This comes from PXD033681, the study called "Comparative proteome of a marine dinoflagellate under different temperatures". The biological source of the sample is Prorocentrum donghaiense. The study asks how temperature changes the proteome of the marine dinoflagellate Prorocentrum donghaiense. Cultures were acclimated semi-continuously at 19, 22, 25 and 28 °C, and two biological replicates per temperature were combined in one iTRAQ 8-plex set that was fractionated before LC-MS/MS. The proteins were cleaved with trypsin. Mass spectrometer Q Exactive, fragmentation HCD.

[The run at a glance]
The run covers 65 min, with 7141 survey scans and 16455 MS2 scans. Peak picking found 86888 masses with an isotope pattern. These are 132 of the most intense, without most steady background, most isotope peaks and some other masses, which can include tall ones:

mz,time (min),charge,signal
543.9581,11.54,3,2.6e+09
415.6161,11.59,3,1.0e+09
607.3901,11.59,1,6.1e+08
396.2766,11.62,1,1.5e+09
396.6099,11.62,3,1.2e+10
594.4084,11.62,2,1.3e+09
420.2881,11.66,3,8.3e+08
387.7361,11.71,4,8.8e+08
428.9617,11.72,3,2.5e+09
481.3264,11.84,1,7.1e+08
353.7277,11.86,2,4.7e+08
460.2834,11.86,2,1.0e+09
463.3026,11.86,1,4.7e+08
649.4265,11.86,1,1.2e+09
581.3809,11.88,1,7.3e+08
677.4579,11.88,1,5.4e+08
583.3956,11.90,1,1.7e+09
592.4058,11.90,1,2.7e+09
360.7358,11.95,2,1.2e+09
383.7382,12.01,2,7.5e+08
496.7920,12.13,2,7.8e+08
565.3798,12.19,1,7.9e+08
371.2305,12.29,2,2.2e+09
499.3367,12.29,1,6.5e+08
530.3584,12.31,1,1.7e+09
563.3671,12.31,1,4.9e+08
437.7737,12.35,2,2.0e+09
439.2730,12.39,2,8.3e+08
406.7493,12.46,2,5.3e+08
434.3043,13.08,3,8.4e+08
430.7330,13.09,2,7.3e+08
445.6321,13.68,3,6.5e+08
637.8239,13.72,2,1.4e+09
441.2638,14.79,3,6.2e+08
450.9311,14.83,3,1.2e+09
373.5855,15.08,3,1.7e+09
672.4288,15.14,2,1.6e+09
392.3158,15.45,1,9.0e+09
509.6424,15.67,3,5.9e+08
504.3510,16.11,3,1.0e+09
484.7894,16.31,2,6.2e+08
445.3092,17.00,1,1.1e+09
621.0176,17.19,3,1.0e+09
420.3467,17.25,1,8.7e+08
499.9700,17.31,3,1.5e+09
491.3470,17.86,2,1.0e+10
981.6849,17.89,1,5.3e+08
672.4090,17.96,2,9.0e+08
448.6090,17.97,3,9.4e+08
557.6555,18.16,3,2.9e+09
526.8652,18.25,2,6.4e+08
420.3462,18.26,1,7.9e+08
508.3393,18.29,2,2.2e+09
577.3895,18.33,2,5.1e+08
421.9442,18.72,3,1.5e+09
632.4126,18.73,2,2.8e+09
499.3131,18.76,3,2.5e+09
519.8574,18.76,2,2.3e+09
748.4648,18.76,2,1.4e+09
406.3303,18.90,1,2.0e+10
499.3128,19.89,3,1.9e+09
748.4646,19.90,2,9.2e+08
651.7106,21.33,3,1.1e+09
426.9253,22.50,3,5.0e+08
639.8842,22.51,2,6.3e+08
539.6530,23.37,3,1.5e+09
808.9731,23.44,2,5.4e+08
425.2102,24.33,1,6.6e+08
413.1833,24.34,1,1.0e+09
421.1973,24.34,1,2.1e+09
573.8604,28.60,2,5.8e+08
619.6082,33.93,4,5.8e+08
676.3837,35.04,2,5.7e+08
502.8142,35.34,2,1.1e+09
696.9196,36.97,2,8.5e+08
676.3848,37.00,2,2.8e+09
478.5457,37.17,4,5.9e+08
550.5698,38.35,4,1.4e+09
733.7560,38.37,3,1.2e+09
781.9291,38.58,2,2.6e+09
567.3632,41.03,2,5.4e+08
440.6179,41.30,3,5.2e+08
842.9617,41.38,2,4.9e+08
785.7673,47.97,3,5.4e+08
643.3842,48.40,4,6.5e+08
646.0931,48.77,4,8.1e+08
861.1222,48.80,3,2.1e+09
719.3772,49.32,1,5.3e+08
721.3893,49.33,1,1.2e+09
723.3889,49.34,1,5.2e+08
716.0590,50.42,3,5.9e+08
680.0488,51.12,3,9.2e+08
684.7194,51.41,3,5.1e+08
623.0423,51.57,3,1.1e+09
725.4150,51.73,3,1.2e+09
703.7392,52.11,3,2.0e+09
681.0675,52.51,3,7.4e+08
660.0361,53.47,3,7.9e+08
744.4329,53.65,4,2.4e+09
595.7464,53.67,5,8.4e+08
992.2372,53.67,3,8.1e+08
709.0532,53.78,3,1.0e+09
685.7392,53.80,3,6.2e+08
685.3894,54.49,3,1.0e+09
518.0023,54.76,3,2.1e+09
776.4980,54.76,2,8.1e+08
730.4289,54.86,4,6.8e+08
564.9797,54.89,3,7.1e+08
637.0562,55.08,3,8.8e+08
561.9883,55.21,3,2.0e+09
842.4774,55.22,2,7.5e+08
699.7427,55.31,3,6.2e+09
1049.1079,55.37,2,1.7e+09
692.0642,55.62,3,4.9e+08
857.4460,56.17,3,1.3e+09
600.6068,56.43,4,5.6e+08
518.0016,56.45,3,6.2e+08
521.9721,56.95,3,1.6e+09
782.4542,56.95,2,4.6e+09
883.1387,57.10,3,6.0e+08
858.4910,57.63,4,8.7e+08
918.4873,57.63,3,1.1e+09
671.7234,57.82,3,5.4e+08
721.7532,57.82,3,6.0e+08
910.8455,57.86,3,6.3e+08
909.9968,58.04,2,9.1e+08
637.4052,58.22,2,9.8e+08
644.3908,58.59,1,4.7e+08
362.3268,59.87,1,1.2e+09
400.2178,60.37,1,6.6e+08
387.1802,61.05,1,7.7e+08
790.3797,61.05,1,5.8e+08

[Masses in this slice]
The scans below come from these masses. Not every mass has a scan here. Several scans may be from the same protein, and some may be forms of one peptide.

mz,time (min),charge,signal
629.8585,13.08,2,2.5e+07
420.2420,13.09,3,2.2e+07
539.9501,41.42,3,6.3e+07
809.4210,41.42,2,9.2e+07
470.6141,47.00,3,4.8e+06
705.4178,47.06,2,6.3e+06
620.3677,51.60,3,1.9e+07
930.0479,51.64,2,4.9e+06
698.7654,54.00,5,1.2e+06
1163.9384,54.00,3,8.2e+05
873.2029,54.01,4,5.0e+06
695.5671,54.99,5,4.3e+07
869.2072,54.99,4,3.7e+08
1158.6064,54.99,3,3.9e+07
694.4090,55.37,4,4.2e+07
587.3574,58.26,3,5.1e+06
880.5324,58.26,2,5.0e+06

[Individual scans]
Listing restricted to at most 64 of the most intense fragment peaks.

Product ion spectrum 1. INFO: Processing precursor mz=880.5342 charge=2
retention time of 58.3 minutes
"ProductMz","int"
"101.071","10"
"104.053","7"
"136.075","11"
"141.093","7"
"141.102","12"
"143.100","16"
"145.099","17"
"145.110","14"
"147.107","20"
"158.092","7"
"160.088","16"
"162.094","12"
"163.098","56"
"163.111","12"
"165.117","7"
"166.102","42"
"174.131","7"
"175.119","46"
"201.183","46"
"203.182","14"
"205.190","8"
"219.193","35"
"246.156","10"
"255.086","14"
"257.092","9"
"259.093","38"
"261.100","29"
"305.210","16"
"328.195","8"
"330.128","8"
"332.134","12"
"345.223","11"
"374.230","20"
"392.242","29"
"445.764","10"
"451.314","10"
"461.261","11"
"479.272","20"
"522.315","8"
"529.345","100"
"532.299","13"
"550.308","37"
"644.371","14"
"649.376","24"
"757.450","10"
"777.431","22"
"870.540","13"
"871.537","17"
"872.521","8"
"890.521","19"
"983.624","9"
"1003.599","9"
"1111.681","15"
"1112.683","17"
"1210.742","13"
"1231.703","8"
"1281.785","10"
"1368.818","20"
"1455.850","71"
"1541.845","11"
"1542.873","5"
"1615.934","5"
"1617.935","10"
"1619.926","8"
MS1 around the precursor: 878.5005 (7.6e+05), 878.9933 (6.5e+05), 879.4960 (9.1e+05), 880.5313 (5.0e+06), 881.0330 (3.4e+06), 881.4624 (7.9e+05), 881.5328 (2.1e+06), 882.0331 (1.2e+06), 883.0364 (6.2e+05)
Assignments: {"175.119": "y(1)", "246.156": "y(2)", "345.223": "y(3)", "529.345": "y(5)", "644.371": "y(6)", "757.450": "y(7)", "870.540": "y(8)", "983.624": "y(9)", "1111.681": "y(10)", "1210.742": "y(11)", "1281.785": "y(12)", "1368.818": "y(13)", "392.242": "b(1)", "479.272": "b(2)", "550.308": "b(3)", "649.376": "b(4)", "777.431": "b(5)", "890.521": "b(6)", "1003.599": "b(7)", "1231.703": "b(9)", "158.092": "y(1)-NH3", "328.195": "y(3)-NH3", "461.261": "b(2)-H2O", "532.299": "b(3)-H2O", "872.521": "b(6)-H2O", "522.315": "a(3)", "871.537": "precursor-H2O(2+)", "101.071": "Imm-Q", "305.210": "tag ion", "1112.683": "y(10)+i"}
Potential peptides:
* [+304.2054]-SSAVQLLLDAIVAR, probability 99%
From: J domain-containing protein (PCOR1329_LOCUS24609, A0ABN9RZU9, Prorocentrum cordatum)

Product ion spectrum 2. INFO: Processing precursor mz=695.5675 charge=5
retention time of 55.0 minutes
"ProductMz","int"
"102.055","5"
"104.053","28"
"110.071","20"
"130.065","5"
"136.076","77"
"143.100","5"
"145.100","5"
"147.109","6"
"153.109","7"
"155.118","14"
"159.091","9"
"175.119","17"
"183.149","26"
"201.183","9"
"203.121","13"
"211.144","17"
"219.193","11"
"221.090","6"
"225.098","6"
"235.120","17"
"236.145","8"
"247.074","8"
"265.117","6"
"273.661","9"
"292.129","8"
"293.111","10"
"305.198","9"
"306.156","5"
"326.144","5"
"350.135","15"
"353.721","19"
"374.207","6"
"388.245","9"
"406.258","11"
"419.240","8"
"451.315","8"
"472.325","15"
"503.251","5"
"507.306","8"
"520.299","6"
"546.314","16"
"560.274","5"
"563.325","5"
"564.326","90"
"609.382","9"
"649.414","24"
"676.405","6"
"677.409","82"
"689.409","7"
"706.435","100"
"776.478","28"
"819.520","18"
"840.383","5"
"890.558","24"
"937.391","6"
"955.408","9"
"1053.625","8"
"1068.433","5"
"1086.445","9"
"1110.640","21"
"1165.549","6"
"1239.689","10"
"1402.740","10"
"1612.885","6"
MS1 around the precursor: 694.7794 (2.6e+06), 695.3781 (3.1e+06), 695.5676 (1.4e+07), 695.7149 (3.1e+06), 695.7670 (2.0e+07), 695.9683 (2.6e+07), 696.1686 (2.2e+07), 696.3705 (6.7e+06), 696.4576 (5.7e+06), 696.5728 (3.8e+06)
Assignments: {"175.119": "y(1)", "472.325": "y(4)", "609.382": "y(5)", "305.198": "y(5)(2+)", "706.435": "y(6)", "353.721": "y(6)(2+)", "819.520": "y(7)", "890.558": "y(8)", "1053.625": "y(9)", "1110.640": "y(10)", "1239.689": "y(11)", "1402.740": "y(12)", "1612.885": "y(14)", "406.258": "b(1)", "507.306": "b(2)", "564.326": "b(3)", "677.409": "b(4)", "776.478": "b(5)", "689.409": "y(6)-NH3", "546.314": "b(3)-H2O", "649.414": "a(4)", "183.149": "internal-PI-CO", "211.144": "internal-PI", "221.090": "internal-GY", "225.098": "internal-SH", "235.120": "internal-PH", "247.074": "internal-MD", "265.117": "internal-YE-CO", "292.129": "internal-GYA", "293.111": "internal-YE", "306.156": "internal-PHA", "326.144": "internal-SHT", "350.135": "internal-YEG", "374.207": "internal-PIY", "419.240": "internal-ALPH", "503.251": "internal-PIYE", "560.274": "internal-PIYEG", "102.055": "Imm-E", "104.053": "Imm-M", "110.071": "Imm-H", "136.076": "Imm-Y"}
Potential peptides:
* [+304.2054]-TTGIVMDSGDGVSHTVPIYEGYALPHAILR, probability 99%
From: Actin (Act1, A9XSU5, Prorocentrum micans)

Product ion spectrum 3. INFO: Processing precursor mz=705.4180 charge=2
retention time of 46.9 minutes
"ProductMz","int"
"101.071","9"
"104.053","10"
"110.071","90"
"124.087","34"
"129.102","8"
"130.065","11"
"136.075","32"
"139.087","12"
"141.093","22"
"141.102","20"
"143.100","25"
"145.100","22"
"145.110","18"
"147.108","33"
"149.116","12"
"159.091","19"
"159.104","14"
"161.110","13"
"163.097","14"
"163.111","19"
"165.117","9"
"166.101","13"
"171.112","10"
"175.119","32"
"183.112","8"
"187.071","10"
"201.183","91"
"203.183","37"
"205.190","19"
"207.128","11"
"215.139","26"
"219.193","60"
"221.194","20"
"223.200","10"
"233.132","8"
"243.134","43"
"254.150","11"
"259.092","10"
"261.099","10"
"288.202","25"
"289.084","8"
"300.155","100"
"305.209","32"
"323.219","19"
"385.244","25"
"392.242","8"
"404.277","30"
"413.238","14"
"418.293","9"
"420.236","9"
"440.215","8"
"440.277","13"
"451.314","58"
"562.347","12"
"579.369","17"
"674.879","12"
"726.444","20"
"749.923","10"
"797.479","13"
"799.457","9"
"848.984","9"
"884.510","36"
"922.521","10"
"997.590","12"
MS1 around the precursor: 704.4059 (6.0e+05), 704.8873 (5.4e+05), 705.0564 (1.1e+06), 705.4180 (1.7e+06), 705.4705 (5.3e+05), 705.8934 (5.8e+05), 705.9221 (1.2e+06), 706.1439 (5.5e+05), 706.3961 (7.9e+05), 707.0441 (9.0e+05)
Assignments: {"451.314": "y(1)", "579.369": "y(2)", "726.444": "y(3)", "797.479": "y(4)", "884.510": "y(5)", "997.590": "y(6)", "243.134": "b(2)", "300.155": "b(3)", "413.238": "b(4)", "562.347": "y(2)-NH3", "215.139": "a(2)", "385.244": "a(4)", "101.071": "Imm-Q", "305.209": "tag ion"}
Potential peptides:
* IEGLISAFQK[+304.2054], probability 99%
From: Coatomer subunit delta (PCOR1329_LOCUS25487, A0ABN9S0V0, Prorocentrum cordatum)

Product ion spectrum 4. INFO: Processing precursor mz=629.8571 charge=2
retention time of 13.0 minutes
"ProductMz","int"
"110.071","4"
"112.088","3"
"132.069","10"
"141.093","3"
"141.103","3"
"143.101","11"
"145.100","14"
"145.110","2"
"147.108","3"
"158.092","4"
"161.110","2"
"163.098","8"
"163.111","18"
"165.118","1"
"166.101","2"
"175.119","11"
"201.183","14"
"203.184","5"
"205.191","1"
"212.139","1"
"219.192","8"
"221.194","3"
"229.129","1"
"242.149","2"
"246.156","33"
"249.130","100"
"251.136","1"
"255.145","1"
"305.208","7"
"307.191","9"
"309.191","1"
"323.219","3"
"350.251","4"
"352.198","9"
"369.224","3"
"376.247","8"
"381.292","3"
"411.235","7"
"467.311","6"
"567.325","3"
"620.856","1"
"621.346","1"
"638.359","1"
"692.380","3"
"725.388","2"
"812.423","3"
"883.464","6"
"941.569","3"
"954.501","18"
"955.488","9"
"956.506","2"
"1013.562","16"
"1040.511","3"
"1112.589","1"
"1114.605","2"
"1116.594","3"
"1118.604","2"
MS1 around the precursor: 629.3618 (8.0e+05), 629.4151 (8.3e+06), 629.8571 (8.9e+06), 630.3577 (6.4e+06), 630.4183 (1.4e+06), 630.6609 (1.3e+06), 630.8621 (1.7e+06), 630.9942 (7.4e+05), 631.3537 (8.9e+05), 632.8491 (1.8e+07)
Assignments: {"175.119": "y(1)", "369.224": "y(3)", "567.325": "y(5)", "638.359": "y(6)", "725.388": "y(7)", "812.423": "y(8)", "883.464": "y(9)", "376.247": "b(1)", "621.346": "b(4)", "692.380": "b(5)", "158.092": "y(1)-NH3", "255.145": "y(2)-NH3", "352.198": "y(3)-NH3", "620.856": "precursor-H2O(2+)", "112.088": "Imm-R-NH3"}
Potential peptides:
* [+304.2054]-AASSAPTPPR, probability 90%
From: Uncharacterized protein (PCOR1329_LOCUS6614, A0ABN9Q366, Prorocentrum cordatum)

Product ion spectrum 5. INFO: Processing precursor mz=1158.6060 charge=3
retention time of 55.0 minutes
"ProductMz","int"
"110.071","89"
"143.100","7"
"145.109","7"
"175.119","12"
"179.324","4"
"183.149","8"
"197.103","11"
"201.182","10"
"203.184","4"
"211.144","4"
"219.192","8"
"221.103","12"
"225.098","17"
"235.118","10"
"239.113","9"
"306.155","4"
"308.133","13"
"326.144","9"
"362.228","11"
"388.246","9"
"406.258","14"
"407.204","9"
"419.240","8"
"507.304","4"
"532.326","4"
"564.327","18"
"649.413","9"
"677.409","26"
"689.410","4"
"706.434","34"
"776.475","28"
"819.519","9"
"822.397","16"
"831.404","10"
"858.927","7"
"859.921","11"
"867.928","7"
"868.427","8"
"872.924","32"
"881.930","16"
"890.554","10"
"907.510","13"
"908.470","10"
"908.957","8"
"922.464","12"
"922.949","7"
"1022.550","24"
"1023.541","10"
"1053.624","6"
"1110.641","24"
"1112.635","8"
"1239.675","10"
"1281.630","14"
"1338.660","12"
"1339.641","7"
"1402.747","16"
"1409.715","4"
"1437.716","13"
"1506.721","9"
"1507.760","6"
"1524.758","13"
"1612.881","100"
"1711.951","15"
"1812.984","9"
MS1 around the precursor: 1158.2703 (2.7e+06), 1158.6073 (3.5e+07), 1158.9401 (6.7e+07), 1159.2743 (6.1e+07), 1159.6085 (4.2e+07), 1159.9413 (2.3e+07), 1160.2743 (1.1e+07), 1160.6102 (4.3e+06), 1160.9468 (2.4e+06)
Same neutral mass as scan 2, at another charge and at about the same time. Recurring here: scan 2's y(6), y(7), y(8), y(9), y(10), y(11), y(12) and y(14).
Assignments: {"175.119": "y(1)", "706.434": "y(6)", "819.519": "y(7)", "890.554": "y(8)", "1053.624": "y(9)", "1110.641": "y(10)", "1239.675": "y(11)", "1402.747": "y(12)", "1612.881": "y(14)", "1711.951": "y(15)", "1812.984": "y(16)", "406.258": "b(1)", "507.304": "b(2)", "564.327": "b(3)", "677.409": "b(4)", "776.475": "b(5)", "907.510": "b(6)", "1022.550": "b(7)", "1281.630": "b(10)", "1338.660": "b(11)", "1437.716": "b(12)", "1524.758": "b(13)", "831.404": "b(14)(2+)", "881.930": "b(15)(2+)", "689.410": "y(6)-NH3", "1506.721": "b(13)-H2O", "822.397": "b(14)-H2O(2+)", "872.924": "b(15)-H2O(2+)", "922.464": "b(16)-H2O(2+)", "649.413": "a(4)", "1409.715": "a(12)", "183.149": "internal-PI-CO", "197.103": "internal-SH-CO", "211.144": "internal-PI", "221.103": "internal-HT-H2O", "225.098": "internal-SH", "235.118": "internal-PH", "239.113": "internal-HT", "306.155": "internal-PHA", "308.133": "internal-SHT-H2O", "326.144": "internal-SHT", "419.240": "internal-ALPH", "532.326": "internal-PHAIL", "110.071": "Imm-H"}
Potential peptides:
* [+304.2054]-TTGIVMDSGDGVSHTVPIYEGYALPHAILR, probability 99%
From: Actin (Act1, A9XSU5, Prorocentrum micans)

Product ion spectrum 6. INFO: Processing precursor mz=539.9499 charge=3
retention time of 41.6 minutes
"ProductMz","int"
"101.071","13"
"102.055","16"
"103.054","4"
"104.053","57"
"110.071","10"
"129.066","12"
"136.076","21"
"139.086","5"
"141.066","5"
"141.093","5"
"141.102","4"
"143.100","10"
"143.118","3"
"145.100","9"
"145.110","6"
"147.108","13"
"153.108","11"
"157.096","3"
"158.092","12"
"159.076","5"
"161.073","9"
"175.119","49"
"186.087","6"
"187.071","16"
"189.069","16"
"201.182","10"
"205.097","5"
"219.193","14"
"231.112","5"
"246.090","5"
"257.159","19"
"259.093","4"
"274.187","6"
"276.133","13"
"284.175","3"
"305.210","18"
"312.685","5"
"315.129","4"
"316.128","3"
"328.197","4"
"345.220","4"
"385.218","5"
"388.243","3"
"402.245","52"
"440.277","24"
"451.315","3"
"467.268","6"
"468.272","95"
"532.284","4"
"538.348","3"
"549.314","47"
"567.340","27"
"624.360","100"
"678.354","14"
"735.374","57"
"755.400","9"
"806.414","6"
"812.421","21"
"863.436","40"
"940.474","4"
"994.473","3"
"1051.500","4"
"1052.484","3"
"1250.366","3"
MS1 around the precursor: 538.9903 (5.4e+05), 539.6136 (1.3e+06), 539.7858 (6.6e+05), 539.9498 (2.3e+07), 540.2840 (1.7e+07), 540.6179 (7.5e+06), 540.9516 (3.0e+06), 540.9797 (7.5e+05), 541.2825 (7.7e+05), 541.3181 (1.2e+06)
Assignments: {"175.119": "y(1)", "274.187": "y(2)", "345.220": "y(3)", "402.245": "y(4)", "549.314": "y(5)", "678.354": "y(6)", "735.374": "y(7)", "806.414": "y(8)", "863.436": "y(9)", "994.473": "y(10)", "1051.500": "y(11)", "468.272": "b(1)", "567.340": "b(2)", "624.360": "b(3)", "755.400": "b(4)", "812.421": "b(5)", "940.474": "b(7)", "158.092": "y(1)-NH3", "257.159": "y(2)-NH3", "328.197": "y(3)-NH3", "385.218": "y(4)-NH3", "532.284": "y(5)-NH3", "440.277": "a(1)", "101.071": "internal-GA-CO", "129.066": "internal-GA", "157.096": "internal-VG", "159.076": "internal-GE-CO", "161.073": "internal-GM-CO", "186.087": "internal-GAG", "187.071": "internal-GE", "189.069": "internal-GM", "205.097": "internal-FG", "246.090": "internal-GMG", "276.133": "internal-FGA", "315.129": "internal-GAGE", "102.055": "Imm-E", "104.053": "Imm-M", "136.076": "Imm-Y", "305.210": "tag ion"}
Potential peptides:
* [+304.2054]-YVGMGAGEFGAVR, probability 99%
From: PH domain-containing protein (PCOR1329_LOCUS63556, A0ABN9W2W7, Prorocentrum cordatum)

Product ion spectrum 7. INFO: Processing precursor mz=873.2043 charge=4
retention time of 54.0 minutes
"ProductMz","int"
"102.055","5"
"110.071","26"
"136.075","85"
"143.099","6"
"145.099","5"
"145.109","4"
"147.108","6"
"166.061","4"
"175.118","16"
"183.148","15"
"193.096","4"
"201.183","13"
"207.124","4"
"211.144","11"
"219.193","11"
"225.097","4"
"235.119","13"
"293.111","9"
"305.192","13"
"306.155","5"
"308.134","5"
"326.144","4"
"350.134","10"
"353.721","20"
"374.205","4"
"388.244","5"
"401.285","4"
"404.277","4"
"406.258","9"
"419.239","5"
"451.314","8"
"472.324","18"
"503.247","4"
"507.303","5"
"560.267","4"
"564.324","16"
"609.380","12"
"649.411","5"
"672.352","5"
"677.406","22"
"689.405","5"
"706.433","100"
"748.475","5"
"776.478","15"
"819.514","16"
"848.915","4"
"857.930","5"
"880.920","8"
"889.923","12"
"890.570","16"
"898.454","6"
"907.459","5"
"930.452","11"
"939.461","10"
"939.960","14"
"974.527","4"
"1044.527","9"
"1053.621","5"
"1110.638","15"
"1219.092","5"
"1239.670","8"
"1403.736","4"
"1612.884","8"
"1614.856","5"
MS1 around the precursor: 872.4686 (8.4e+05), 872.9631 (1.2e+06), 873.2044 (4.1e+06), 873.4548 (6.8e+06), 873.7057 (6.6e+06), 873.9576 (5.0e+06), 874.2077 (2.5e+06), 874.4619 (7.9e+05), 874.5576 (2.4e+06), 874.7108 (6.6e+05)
Against scan 2, the neutral mass is about 15.99 Da heavier. The peaks in common include scan 2's y(5)(2+), y(6), y(6)(2+), y(7), y(9), y(10), y(11) and y(14).
Assignments: {"175.118": "y(1)", "401.285": "y(3)", "472.324": "y(4)", "609.380": "y(5)", "305.192": "y(5)(2+)", "706.433": "y(6)", "353.721": "y(6)(2+)", "819.514": "y(7)", "1053.621": "y(9)", "1110.638": "y(10)", "1239.670": "y(11)", "1612.884": "y(14)", "406.258": "b(1)", "507.303": "b(2)", "564.324": "b(3)", "677.406": "b(4)", "776.478": "b(5)", "889.923": "b(15)(2+)", "939.461": "b(16)(2+)", "1044.527": "b(18)(2+)", "1219.092": "b(21)(2+)", "689.405": "y(6)-NH3", "880.920": "b(15)-H2O(2+)", "930.452": "b(16)-H2O(2+)", "649.411": "a(4)", "183.148": "internal-PI-CO", "207.124": "internal-PH-CO", "211.144": "internal-PI", "225.097": "internal-SH", "235.119": "internal-PH", "293.111": "internal-YE", "306.155": "internal-PHA", "308.134": "internal-SHT-H2O", "326.144": "internal-SHT", "350.134": "internal-YEG", "374.205": "internal-PIY", "419.239": "internal-ALPH", "503.247": "internal-PIYE", "560.267": "internal-PIYEG", "102.055": "Imm-E", "110.071": "Imm-H", "136.075": "Imm-Y", "939.960": "b(16)(2+)+i"}
Potential peptides:
* [+304.2054]-TTGIVM[+15.9949]DSGDGVSHTVPIYEGYALPHAILR, probability 98%
From: Actin (Act1, A9XSU5, Prorocentrum micans)

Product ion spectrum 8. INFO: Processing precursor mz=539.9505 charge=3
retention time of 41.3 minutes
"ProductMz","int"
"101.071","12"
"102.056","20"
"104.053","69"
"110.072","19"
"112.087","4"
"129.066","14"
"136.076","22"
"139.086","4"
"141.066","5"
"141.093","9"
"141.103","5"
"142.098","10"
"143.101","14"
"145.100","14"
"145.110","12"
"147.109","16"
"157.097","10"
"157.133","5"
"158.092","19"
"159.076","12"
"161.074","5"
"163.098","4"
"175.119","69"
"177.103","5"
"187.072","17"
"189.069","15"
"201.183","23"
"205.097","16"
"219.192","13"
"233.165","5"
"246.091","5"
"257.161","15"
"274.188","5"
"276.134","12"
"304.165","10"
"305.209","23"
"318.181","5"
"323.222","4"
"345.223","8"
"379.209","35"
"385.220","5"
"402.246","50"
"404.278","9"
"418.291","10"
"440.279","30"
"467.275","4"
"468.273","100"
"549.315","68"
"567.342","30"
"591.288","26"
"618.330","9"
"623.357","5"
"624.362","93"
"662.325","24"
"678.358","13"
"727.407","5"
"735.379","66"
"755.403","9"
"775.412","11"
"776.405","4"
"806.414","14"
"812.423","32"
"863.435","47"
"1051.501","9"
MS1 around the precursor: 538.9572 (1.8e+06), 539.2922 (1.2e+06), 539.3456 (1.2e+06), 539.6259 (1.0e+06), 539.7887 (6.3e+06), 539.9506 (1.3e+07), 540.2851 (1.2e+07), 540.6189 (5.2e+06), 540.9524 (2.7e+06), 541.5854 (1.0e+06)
The same precursor as scan 6 and at about the same time. Recurring here: that scan's y(3), y(4), y(5), y(6), y(7), y(8), y(9) and y(11).
Assignments: {"175.119": "y(1)", "274.188": "y(2)", "345.223": "y(3)", "402.246": "y(4)", "549.315": "y(5)", "678.358": "y(6)", "735.379": "y(7)", "806.414": "y(8)", "863.435": "y(9)", "1051.501": "y(11)", "468.273": "b(1)", "567.342": "b(2)", "624.362": "b(3)", "755.403": "b(4)", "812.423": "b(5)", "158.092": "y(1)-NH3", "257.161": "y(2)-NH3", "385.220": "y(4)-NH3", "440.279": "a(1)", "727.407": "a(4)", "101.071": "internal-GA-CO", "129.066": "internal-GA", "157.097": "internal-VG", "159.076": "internal-GE-CO", "161.074": "internal-GM-CO", "177.103": "internal-FG-CO", "187.072": "internal-GE", "189.069": "internal-GM", "205.097": "internal-FG", "246.091": "internal-GMG", "276.134": "internal-FGA", "102.056": "Imm-E", "104.053": "Imm-M", "112.087": "Imm-R-NH3", "136.076": "Imm-Y", "305.209": "tag ion"}
Potential peptides:
* [+304.2054]-YVGMGAGEFGAVR, probability 99%
From: PH domain-containing protein (PCOR1329_LOCUS63556, A0ABN9W2W7, Prorocentrum cordatum)

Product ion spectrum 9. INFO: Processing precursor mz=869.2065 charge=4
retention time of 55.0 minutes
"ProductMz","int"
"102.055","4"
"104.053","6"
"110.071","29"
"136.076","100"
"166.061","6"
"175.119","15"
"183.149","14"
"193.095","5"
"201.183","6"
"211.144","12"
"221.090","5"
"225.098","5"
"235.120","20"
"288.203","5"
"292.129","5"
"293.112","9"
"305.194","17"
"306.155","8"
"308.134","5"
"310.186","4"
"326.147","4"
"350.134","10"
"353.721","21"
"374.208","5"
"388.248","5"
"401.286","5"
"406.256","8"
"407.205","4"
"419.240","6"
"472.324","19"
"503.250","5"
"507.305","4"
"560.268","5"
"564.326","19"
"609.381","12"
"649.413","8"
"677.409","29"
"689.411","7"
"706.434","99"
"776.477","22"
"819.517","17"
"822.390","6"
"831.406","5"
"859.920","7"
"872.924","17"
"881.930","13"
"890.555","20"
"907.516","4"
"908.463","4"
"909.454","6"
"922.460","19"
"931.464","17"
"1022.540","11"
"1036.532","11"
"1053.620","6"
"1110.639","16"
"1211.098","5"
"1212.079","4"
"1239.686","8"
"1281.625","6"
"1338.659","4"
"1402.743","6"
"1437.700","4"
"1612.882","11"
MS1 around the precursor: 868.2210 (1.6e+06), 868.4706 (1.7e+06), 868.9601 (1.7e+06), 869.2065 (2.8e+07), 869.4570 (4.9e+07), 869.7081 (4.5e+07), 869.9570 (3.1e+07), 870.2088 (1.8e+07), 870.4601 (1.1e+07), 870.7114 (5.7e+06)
The same neutral mass as scan 5, in a different charge state and at about the same time. The peaks in common include scan 5's y(6), y(7), y(8), y(9), y(10), y(11), y(12) and y(14).
Assignments: {"175.119": "y(1)", "288.203": "y(2)", "401.286": "y(3)", "472.324": "y(4)", "609.381": "y(5)", "305.194": "y(5)(2+)", "706.434": "y(6)", "353.721": "y(6)(2+)", "819.517": "y(7)", "890.555": "y(8)", "1053.620": "y(9)", "1110.639": "y(10)", "1239.686": "y(11)", "1402.743": "y(12)", "1612.882": "y(14)", "406.256": "b(1)", "507.305": "b(2)", "564.326": "b(3)", "677.409": "b(4)", "776.477": "b(5)", "907.516": "b(6)", "1022.540": "b(7)", "1281.625": "b(10)", "1338.659": "b(11)", "831.406": "b(14)(2+)", "881.930": "b(15)(2+)", "931.464": "b(16)(2+)", "1036.532": "b(18)(2+)", "1211.098": "b(21)(2+)", "689.411": "y(6)-NH3", "872.924": "b(15)-H2O(2+)", "922.460": "b(16)-H2O(2+)", "649.413": "a(4)", "183.149": "internal-PI-CO", "193.095": "internal-GY-CO", "211.144": "internal-PI", "221.090": "internal-GY", "225.098": "internal-SH", "235.120": "internal-PH", "292.129": "internal-GYA", "293.112": "internal-YE", "306.155": "internal-PHA", "308.134": "internal-SHT-H2O", "326.147": "internal-SHT", "350.134": "internal-YEG", "374.208": "internal-PIY", "419.240": "internal-ALPH", "503.250": "internal-PIYE", "560.268": "internal-PIYEG", "102.055": "Imm-E", "104.053": "Imm-M", "110.071": "Imm-H", "136.076": "Imm-Y"}
Potential peptides:
* [+304.2054]-TTGIVMDSGDGVSHTVPIYEGYALPHAILR, probability 99%
From: Actin (Act1, A9XSU5, Prorocentrum micans)

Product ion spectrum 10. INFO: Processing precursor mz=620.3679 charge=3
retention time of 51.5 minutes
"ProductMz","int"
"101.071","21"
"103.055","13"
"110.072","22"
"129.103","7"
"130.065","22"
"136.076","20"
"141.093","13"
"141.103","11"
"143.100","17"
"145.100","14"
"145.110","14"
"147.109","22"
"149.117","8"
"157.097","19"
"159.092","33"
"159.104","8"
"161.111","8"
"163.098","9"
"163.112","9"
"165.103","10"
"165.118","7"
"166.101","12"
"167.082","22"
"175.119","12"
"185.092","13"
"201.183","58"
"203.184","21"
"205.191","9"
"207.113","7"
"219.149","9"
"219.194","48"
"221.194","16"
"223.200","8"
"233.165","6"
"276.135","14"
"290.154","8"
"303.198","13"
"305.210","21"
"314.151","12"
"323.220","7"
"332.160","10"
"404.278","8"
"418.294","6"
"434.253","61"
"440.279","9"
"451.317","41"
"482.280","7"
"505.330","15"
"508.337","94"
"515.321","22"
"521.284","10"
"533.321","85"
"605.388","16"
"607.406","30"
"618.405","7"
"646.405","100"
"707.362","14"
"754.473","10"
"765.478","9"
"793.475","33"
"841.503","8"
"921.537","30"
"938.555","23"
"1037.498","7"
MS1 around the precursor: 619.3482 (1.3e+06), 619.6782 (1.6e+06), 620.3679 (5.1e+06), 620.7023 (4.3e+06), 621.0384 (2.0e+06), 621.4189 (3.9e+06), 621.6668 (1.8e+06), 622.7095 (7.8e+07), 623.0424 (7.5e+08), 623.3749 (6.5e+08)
Assignments: {"451.317": "y(1)", "508.337": "y(2)", "607.406": "y(3)", "754.473": "y(4)", "841.503": "y(5)", "938.555": "y(6)", "434.253": "b(1)", "533.321": "b(2)", "646.405": "b(3)", "793.475": "b(4)", "921.537": "b(5)", "505.330": "a(2)", "618.405": "a(3)", "765.478": "a(4)", "129.103": "internal-VG-CO", "157.097": "internal-VG", "167.082": "internal-PS-H2O", "185.092": "internal-PS", "276.135": "internal-FQ", "314.151": "internal-PSF-H2O", "332.160": "internal-PSF", "101.071": "Imm-Q", "305.210": "tag ion"}
Potential peptides:
* [+304.2054]-EVLFQPSFVGK[+304.2054], probability 99%
From: Actin (Act1, A9XSU5, Prorocentrum micans)

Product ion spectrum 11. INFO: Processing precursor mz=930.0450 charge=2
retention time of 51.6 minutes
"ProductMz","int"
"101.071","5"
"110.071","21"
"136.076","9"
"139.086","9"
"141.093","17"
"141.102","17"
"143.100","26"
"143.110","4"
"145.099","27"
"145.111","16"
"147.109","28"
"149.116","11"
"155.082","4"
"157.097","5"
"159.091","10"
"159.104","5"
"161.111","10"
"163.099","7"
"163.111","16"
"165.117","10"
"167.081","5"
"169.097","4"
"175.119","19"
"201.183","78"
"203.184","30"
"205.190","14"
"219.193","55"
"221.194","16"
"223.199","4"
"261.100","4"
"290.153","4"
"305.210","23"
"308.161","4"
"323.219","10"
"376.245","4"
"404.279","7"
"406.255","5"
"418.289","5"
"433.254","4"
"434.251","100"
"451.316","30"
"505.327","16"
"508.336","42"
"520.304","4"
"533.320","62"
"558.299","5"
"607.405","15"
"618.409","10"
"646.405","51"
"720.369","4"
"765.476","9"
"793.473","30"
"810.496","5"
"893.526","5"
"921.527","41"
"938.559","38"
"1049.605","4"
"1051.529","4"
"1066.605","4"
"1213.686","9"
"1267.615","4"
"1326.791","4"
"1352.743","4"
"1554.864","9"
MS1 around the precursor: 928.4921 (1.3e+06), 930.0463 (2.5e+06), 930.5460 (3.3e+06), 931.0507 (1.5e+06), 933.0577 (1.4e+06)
Same neutral mass as scan 10, at another charge and at about the same time. The peaks in common include scan 10's b(2), b(3), b(4), b(5), y(1), y(2), y(3) and y(6).
Assignments: {"451.316": "y(1)", "508.336": "y(2)", "607.405": "y(3)", "938.559": "y(6)", "1066.605": "y(7)", "1213.686": "y(8)", "434.251": "b(1)", "533.320": "b(2)", "646.405": "b(3)", "793.473": "b(4)", "921.527": "b(5)", "1049.605": "y(7)-NH3", "406.255": "a(1)", "505.327": "a(2)", "618.409": "a(3)", "765.476": "a(4)", "157.097": "internal-VG", "101.071": "Imm-Q", "305.210": "tag ion"}
Potential peptides:
* [+304.2054]-EVLFQPSFVGK[+304.2054], probability 99%
From: Actin (Act1, A9XSU5, Prorocentrum micans)

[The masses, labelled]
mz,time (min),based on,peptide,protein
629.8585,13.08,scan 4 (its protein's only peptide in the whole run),[+304.2054]-AASSAPTPPR,Uncharacterized protein (A0ABN9Q366) (rests on one peptide)
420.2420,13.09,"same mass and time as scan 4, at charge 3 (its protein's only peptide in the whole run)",[+304.2054]-AASSAPTPPR,Uncharacterized protein (A0ABN9Q366) (rests on one peptide)
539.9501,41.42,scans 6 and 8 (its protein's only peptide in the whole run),[+304.2054]-YVGMGAGEFGAVR,PH domain-containing protein (A0ABN9W2W7) (rests on one peptide)
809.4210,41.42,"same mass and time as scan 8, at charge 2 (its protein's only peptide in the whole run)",[+304.2054]-YVGMGAGEFGAVR,PH domain-containing protein (A0ABN9W2W7) (rests on one peptide)
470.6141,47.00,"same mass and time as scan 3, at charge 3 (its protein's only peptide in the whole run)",IEGLISAFQK[+304.2054],Coatomer subunit delta (A0ABN9S0V0) (rests on one peptide)
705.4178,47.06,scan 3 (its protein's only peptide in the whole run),IEGLISAFQK[+304.2054],Coatomer subunit delta (A0ABN9S0V0) (rests on one peptide)
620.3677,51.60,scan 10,[+304.2054]-EVLFQPSFVGK[+304.2054],Act1
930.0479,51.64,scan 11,[+304.2054]-EVLFQPSFVGK[+304.2054],Act1
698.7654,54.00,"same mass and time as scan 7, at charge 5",[+304.2054]-TTGIVM[+15.9949]DSGDGVSHTVPIYEGYALPHAILR,Act1
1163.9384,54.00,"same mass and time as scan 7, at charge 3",[+304.2054]-TTGIVM[+15.9949]DSGDGVSHTVPIYEGYALPHAILR,Act1
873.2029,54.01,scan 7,[+304.2054]-TTGIVM[+15.9949]DSGDGVSHTVPIYEGYALPHAILR,Act1
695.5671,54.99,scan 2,[+304.2054]-TTGIVMDSGDGVSHTVPIYEGYALPHAILR,Act1
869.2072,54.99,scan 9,[+304.2054]-TTGIVMDSGDGVSHTVPIYEGYALPHAILR,Act1
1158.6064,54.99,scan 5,[+304.2054]-TTGIVMDSGDGVSHTVPIYEGYALPHAILR,Act1
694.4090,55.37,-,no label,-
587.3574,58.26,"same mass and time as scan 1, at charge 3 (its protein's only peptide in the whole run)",[+304.2054]-SSAVQLLLDAIVAR,J domain-containing protein (A0ABN9RZU9) (rests on one peptide)
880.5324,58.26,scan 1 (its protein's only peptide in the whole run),[+304.2054]-SSAVQLLLDAIVAR,J domain-containing protein (A0ABN9RZU9) (rests on one peptide)

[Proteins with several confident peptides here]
- Scans 2, 5, 7, 9, 10 and 11: 2 peptides of Actin (Act1, A9XSU5, Prorocentrum micans). These scans cover residues 123-152 and 234-244 of its 342 residues.